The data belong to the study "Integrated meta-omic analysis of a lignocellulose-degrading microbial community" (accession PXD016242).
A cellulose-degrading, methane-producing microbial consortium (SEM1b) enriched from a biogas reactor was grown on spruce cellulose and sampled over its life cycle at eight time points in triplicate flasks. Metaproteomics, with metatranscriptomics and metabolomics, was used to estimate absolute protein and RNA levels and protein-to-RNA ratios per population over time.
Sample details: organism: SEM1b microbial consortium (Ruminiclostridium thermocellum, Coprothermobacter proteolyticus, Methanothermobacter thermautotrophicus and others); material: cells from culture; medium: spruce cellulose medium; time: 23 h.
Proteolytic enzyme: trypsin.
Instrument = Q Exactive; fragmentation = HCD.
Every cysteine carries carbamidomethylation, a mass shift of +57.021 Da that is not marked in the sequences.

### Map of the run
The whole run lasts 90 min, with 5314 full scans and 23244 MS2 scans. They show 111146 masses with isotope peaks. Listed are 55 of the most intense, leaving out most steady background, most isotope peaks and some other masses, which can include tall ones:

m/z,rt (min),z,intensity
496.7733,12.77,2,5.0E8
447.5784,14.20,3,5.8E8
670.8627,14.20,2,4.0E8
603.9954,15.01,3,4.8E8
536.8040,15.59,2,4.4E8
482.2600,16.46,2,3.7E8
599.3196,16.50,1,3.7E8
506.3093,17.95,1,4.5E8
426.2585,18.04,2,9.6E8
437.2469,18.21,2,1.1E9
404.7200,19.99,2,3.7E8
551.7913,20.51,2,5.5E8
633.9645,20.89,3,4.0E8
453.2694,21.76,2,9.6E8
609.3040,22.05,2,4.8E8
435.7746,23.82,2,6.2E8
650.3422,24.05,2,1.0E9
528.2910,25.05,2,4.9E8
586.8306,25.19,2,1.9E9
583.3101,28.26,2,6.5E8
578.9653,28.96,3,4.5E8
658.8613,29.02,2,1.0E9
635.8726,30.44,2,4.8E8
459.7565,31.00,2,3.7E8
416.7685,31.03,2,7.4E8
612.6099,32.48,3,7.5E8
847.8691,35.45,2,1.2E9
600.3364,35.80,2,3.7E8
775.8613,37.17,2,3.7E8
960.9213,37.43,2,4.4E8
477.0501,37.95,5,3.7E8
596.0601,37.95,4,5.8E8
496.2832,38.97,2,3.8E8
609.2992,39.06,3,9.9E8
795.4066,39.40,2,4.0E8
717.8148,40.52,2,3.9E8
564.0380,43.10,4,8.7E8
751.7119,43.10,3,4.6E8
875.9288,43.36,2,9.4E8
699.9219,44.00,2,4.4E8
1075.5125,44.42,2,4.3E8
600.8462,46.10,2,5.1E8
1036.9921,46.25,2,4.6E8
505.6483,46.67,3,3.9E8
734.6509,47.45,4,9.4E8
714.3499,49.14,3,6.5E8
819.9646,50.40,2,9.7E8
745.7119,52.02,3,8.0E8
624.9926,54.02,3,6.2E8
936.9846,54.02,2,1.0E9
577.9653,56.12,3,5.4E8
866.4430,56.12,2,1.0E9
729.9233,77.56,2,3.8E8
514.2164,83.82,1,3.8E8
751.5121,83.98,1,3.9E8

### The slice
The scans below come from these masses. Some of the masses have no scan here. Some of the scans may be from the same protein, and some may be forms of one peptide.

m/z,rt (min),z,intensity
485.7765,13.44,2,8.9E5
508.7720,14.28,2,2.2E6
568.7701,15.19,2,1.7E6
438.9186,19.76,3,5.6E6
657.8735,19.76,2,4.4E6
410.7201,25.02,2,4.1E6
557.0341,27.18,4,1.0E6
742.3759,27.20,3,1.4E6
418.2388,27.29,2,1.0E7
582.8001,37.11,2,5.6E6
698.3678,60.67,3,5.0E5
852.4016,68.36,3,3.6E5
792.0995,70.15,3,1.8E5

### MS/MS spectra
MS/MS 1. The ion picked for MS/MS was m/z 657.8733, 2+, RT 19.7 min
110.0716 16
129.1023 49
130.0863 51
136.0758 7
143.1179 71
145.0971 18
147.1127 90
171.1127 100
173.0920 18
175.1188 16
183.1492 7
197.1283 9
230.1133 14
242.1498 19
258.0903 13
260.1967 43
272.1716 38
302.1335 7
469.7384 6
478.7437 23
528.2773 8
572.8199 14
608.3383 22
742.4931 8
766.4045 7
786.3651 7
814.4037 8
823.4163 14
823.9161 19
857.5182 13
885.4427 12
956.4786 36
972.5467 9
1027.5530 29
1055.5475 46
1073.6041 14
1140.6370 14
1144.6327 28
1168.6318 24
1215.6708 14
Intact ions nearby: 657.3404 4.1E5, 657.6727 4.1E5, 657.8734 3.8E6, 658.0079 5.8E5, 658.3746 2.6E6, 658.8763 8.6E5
Fragment annotation: 147.1127 y1 +K; 260.1967 y2 +I; 742.4931 y6; 857.5182 y7 +D; 972.5467 y8 +D; 1073.6041 y9 +T; 1144.6327 y10 +A; 572.8199 y10 2+; 1215.6708 y11 +A; 608.3383 y11 2+; 171.1127 b2 +VA; 242.1498 b3 +A; 956.4786 b9; 478.7437 b9 2+; 1055.5475 b10 +V; 528.2773 b10 2+; 1168.6318 b11 +I; 129.1023 y1-H2O; 130.0863 y1-NH3; 469.7384 b9-H2O 2+; 143.1179 a2; 1027.5530 a10; 1140.6370 a11; 145.0971 int(AT-CO); 173.0920 int(AT)
Sequence: VAATDDRINVIK (99%)
From: Ion-translocating oxidoreductase complex subunit C (rnfC, A3DI53, Acetivibrio thermocellus)

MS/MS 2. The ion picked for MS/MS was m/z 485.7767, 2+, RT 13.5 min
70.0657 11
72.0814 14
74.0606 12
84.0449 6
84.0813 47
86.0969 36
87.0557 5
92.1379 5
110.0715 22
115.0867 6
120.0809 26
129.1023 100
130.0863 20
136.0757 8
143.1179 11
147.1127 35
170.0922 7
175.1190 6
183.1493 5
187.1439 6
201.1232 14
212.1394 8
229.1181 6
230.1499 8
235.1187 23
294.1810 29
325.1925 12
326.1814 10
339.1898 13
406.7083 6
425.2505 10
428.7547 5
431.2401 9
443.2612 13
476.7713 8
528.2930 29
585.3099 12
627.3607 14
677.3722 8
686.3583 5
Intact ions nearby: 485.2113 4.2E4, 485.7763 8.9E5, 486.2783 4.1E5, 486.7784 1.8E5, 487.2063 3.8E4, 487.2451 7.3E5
Fragment annotation: 147.1127 y1 +K; 294.1810 y2 +F; 431.2401 y3 +H; 528.2930 y4 +P; 627.3607 y5 +V; 428.7547 y7 2+ +TK; 443.2612 b5; 677.3722 b7 +PH; 339.1898 b7 2+; 129.1023 y1-H2O; 130.0863 y1-NH3; 326.1814 b4-H2O; 425.2505 b5-H2O; 87.0557 a2; 476.7713 parent-H2O 2+; 212.1394 int(TK-H2O); 230.1499 int(TK); 235.1187 int(PH); 70.0657 immonium P; 72.0814 immonium V; 74.0606 immonium T; 84.0813 immonium K-NH3; 110.0715 immonium H; 120.0809 immonium F
Sequence: GGTKVPHFK (99%)
From: Ion-translocating oxidoreductase complex subunit C (rnfC, A3DI53, Acetivibrio thermocellus)

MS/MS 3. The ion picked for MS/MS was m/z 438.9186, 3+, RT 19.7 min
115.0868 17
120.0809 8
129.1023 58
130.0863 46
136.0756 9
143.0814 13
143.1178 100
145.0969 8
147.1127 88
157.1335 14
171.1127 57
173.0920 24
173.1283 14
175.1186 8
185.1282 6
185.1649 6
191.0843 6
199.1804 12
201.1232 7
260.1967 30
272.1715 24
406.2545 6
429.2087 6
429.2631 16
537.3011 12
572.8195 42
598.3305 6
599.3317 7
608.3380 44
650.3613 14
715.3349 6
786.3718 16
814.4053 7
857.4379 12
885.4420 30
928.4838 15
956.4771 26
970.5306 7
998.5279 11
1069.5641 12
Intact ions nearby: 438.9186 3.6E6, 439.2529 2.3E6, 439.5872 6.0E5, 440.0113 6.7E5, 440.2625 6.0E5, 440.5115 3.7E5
The same neutral mass as scan 1, at another charge and at about the same time. Shared peaks include that scan's b2, b9, y1, y2, y10 2+ and y11 2+.
Fragment annotation: 147.1127 y1 +K; 260.1967 y2 +I; 429.2631 y7 2+; 537.3011 y9 2+ +TD; 572.8195 y10 2+ +A; 608.3380 y11 2+ +A; 171.1127 b2 +VA; 956.4771 b9; 129.1023 y1-H2O; 130.0863 y1-NH3; 599.3317 y11-H2O 2+; 143.1178 a2; 928.4838 a9; 115.0868 int(AA-CO); 143.0814 int(AA); 145.0969 int(AT-CO); 173.0920 int(AT)
Sequence: VAATDDRINVIK (99%)
From: Ion-translocating oxidoreductase complex subunit C (rnfC, A3DI53, Acetivibrio thermocellus)

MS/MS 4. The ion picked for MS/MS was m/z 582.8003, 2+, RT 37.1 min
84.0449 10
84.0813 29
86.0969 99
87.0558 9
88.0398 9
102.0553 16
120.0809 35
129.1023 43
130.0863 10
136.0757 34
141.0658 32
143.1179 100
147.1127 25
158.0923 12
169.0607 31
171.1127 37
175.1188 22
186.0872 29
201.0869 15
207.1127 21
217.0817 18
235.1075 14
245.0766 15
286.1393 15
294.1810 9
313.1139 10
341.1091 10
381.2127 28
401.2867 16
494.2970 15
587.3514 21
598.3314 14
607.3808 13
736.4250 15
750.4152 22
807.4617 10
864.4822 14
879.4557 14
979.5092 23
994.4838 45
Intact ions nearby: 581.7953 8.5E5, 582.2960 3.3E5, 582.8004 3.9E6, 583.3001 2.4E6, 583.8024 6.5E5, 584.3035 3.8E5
Fragment annotation: 175.1188 y1 +R; 401.2867 y3 +LL; 587.3514 y5 +AD; 294.1810 y5 2+; 750.4152 y6 +Y; 879.4557 y7 +E; 994.4838 y8 +D; 171.1127 b2 +AV; 286.1393 b3 +D; 158.0923 y1-NH3; 143.1179 a2; 207.1127 int(YA-CO); 217.0817 int(DE-CO); 235.1075 int(YA); 245.0766 int(DE); 84.0449 immonium E-H2O; 86.0969 immonium L/I; 88.0398 immonium D; 102.0553 immonium E; 136.0757 immonium Y
Sequence: AVDEYADLLR (99%)
From: Glutamine synthetase GlnA (glnA3, L7VTI5, Thermoclostridium stercorarium)

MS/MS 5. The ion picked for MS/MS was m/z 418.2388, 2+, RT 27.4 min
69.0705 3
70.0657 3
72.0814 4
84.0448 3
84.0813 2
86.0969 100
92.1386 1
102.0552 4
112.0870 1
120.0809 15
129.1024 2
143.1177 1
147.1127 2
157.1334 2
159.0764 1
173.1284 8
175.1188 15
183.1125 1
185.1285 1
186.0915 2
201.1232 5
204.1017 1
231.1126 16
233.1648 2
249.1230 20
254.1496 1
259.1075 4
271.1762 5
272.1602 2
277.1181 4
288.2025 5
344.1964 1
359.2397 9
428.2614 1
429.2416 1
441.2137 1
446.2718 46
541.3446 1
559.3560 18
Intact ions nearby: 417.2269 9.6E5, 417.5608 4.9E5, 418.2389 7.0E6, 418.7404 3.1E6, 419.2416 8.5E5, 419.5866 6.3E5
Fragment annotation: 175.1188 y1 +R; 288.2025 y2 +I; 359.2397 y3 +A; 446.2718 y4 +S; 559.3560 y5 +I; 277.1181 b2 +EF; 271.1762 y2-NH3; 428.2614 y4-H2O; 429.2416 y4-NH3; 541.3446 y5-H2O; 259.1075 b2-H2O; 102.0552 a1; 249.1230 a2; 157.1334 int(AI-CO); 159.0764 int(SA); 173.1284 int(IS-CO); 183.1125 int(IS-H2O); 185.1285 int(AI); 201.1232 int(IS); 254.1496 int(ISA-H2O); 272.1602 int(ISA); 84.0448 immonium E-H2O; 86.0969 immonium L/I; 112.0870 immonium R-NH3; 120.0809 immonium F
Sequence: EFISAIR (85%)
From: Ion-translocating oxidoreductase complex subunit C (rnfC, A3DI53, Acetivibrio thermocellus)

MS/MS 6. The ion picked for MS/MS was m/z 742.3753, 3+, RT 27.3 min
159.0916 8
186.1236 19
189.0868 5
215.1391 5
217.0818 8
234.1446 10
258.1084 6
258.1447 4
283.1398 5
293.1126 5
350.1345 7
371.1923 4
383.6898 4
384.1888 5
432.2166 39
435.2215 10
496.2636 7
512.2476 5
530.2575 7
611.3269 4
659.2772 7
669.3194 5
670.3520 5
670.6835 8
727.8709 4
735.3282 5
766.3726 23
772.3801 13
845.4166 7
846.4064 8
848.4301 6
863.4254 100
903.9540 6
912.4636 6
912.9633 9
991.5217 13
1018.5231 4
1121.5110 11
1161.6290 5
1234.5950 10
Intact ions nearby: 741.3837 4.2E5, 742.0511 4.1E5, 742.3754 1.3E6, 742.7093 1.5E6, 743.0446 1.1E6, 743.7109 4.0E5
Fragment annotation: 234.1446 y2 +SK; 435.2215 y4 +SN; 669.3194 y6 +SF; 766.3726 y7 +P; 383.6898 y7 2+; 863.4254 y8 +P; 432.2166 y8 2+; 991.5217 y9 +K; 496.2636 y9 2+; 1161.6290 y11 +GI; 848.4301 y15 2+; 912.4636 y16 2+ +Q; 670.3520 y18 3+ +GK; 217.0818 b2 +TD; 530.2575 b5 +GKQ; 772.3801 b7 +EI; 1121.5110 b10 +YEG; 1234.5950 b11 +I; 845.4166 y8-H2O; 846.4064 y8-NH3; 903.9540 y16-NH3 2+; 384.1888 b4-H2O; 512.2476 b5-H2O; 189.0868 a2; 186.1236 int(GK); 258.1084 int(QE); 293.1126 int(YE); 350.1345 int(YEG); 371.1923 int(QEI); 670.6835 y18 3+ M+1; 912.9633 y16 2+ M+1
Sequence: TDGKQEIYEGIKPPSFSNSK (99%)
From: Ion-translocating oxidoreductase complex subunit C (rnfC, A3DI53, Acetivibrio thermocellus)

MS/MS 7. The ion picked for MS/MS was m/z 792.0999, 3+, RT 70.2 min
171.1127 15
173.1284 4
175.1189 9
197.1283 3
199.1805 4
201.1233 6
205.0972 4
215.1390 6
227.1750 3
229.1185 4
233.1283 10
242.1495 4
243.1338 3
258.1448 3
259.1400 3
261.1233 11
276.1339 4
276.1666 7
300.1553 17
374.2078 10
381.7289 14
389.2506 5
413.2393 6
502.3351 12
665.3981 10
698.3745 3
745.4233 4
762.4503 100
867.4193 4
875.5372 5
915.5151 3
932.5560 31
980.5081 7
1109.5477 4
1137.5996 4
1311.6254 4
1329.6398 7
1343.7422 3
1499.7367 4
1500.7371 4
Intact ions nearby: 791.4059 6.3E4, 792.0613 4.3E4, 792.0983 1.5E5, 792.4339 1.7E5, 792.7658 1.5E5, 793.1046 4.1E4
Fragment annotation: 175.1189 y1 +R; 276.1666 y2 +T; 389.2506 y3 +I; 502.3351 y4 +L; 665.3981 y5 +Y; 762.4503 y6 +P; 381.7289 y6 2+; 875.5372 y7 +I; 932.5560 y8 +G; 171.1127 b2 +AV; 300.1553 b3 +E; 413.2393 b4 +I; 980.5081 b8; 1329.6398 b11 +FN(deam)S; 1499.7367 b13 +LG; 259.1400 y2-NH3; 745.4233 y6-NH3; 1311.6254 b11-H2O; 173.1284 int(SL-CO); 197.1283 int(IT-H2O); 199.1805 int(LI-CO); 201.1233 int(SL); 215.1390 int(IT); 227.1750 int(LI); 229.1185 int(VE); 233.1283 int(PY-CO); 243.1338 int(EI); 258.1448 int(KE); 261.1233 int(PY); 374.2078 int(IPY); 1500.7371 b13 M+1
Sequence: AVEIYKEFFN(deam)SLGIPYLITR (95%)
From: Proline--tRNA ligase (proS, O26708, Methanothermobacter thermautotrophicus)

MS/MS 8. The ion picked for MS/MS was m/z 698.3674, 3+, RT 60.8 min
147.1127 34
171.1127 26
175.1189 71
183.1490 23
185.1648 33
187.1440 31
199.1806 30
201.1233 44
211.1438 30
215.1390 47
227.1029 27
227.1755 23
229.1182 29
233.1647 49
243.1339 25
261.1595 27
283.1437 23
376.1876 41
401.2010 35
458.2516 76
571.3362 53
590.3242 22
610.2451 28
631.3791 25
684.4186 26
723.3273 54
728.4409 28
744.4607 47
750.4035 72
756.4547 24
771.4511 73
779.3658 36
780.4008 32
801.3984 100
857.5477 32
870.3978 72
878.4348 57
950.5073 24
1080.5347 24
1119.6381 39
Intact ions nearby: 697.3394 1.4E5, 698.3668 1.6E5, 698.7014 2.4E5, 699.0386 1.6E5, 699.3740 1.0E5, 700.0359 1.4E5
Fragment annotation: 147.1127 y1 +K; 801.3984 y7; 401.2010 y7 2+; 610.2451 b5; 723.3273 b6 +L; 870.3978 b7 +F; 1080.5347 b9 +PL; 201.1233 y2-NH3
Sequence: DHEEVLFPLLVPEDELAK (90%)
From: Proline--tRNA ligase (proS, O26708, Methanothermobacter thermautotrophicus)

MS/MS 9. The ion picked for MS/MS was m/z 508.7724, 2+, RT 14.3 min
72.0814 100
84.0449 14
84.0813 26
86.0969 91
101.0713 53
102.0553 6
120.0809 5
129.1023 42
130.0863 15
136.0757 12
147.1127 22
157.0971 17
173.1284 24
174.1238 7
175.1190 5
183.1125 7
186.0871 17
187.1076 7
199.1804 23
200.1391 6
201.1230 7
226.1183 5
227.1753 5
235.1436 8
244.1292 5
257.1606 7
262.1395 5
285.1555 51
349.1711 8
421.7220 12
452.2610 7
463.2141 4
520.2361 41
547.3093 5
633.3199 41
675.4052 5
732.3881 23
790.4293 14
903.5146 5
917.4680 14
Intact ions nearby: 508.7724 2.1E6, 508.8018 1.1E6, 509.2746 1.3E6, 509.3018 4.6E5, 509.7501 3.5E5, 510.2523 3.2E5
Fragment annotation: 147.1127 y1 +K; 262.1395 y2 +D; 349.1711 y3 +S; 463.2141 y4 +N; 520.2361 y5 +G; 633.3199 y6 +I; 732.3881 y7 +V; 917.4680 y9 +GQ; 157.0971 b2 +VG; 285.1555 b3 +Q; 130.0863 y1-NH3; 244.1292 y2-H2O; 421.7220 y8-H2O 2+; 129.1023 a2; 257.1606 a3; 186.0871 int(GQ); 72.0814 immonium V; 84.0449 immonium Q-NH3; 84.0813 immonium K-NH3; 86.0969 immonium L/I; 101.0713 immonium Q
Sequence: VGQVIGNSDK (99%)
From: Ion-translocating oxidoreductase complex subunit C (rnfC, A3DI53, Acetivibrio thermocellus)

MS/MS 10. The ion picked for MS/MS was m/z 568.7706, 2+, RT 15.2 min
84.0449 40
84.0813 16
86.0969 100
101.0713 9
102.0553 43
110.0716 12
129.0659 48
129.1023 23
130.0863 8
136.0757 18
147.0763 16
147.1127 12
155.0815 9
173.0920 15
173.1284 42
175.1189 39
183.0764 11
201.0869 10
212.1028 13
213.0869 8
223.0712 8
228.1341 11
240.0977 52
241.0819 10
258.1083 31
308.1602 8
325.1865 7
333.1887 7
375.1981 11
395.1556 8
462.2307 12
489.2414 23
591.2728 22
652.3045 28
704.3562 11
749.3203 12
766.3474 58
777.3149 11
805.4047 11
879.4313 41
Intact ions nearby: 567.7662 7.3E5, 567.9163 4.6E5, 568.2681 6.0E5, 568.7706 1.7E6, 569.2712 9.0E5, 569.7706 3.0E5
Fragment annotation: 175.1189 y1 +R; 333.1887 y3 +AS; 462.2307 y4 +E; 591.2728 y5 +E; 704.3562 y6 +L; 805.4047 y7 +T; 201.0869 b2 +EA; 183.0764 b2-H2O; 102.0553 a1; 173.0920 a2; 84.0449 immonium E-H2O; 86.0969 immonium L/I
Sequence: EAETLEEASR isolated at M+2 (99%)
From: Proline--tRNA ligase (proS, O26708, Methanothermobacter thermautotrophicus)

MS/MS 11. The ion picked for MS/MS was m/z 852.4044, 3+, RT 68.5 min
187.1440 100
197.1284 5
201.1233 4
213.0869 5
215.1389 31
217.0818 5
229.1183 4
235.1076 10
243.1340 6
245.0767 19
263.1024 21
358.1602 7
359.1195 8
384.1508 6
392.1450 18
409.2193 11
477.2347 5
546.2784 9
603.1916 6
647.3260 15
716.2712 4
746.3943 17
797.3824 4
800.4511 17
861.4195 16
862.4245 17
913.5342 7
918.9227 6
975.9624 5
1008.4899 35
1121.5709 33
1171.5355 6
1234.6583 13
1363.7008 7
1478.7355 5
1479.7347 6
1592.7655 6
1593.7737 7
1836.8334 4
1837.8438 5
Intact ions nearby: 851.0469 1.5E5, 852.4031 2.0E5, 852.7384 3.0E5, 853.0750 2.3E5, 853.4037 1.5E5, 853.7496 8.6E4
Fragment annotation: 409.2193 y3 +SFR; 546.2784 y4 +H; 647.3260 y5 +T; 746.3943 y6 +V; 861.4195 y7 +D; 1008.4899 y8 +F; 1121.5709 y9 +I; 1234.6583 y10 +I; 1363.7008 y11 +E; 1478.7355 y12 +D; 1592.7655 y13 +N; 1836.8334 y15 +DE; 918.9227 y15 2+; 215.1389 b2 +TI; 477.2347 b4 +FD; 197.1284 b2-H2O; 187.1440 a2; 201.1233 int(VT); 217.0818 int(DE-CO); 229.1183 int(ID); 235.1076 int(SF); 243.1340 int(EI); 245.0767 int(DE); 263.1024 int(FD); 358.1602 int(DEI); 359.1195 int(DEN); 392.1450 int(FDE); 862.4245 y7 M+1; 1479.7347 y12 M+1; 1593.7737 y13 M+1; 1837.8438 y15 M+1
Sequence: TIFDEIDENDEIIFDVTHSFR (99%)
From: CRISPR-associated protein, TM1812 family (Cthe_2057, A3DH35, Acetivibrio thermocellus)

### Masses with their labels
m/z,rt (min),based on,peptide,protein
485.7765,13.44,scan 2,GGTKVPHFK,rnfC
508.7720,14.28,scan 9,VGQVIGNSDK,rnfC
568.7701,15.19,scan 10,EAETLEEASR isolated at M+2,proS
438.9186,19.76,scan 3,VAATDDRINVIK,rnfC
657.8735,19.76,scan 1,VAATDDRINVIK,rnfC
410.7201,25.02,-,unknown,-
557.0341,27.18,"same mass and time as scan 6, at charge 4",TDGKQEIYEGIKPPSFSNSK,rnfC
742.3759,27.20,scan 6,TDGKQEIYEGIKPPSFSNSK,rnfC
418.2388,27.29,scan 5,EFISAIR,rnfC
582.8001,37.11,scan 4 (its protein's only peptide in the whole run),AVDEYADLLR,glnA3 (rests on one peptide)
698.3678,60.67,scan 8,DHEEVLFPLLVPEDELAK,proS
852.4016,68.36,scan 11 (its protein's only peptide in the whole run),TIFDEIDENDEIIFDVTHSFR,"CRISPR-associated protein, TM1812 family (A3DH35) (rests on one peptide)"
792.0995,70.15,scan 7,AVEIYKEFFN(deam)SLGIPYLITR,proS

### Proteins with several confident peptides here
- Scans 1, 2, 3, 5, 6 and 9: 5 peptides of Ion-translocating oxidoreductase complex subunit C (rnfC, A3DI53, Acetivibrio thermocellus). These scans cover residues 9-17, 57-66, 101-127 and 215-226 of its 439 residues.
- Scans 7, 8 and 10: 3 peptides of Proline--tRNA ligase (proS, O26708, Methanothermobacter thermautotrophicus). These scans cover residues 68-85, 186-205 and 413-422 of its 482 residues.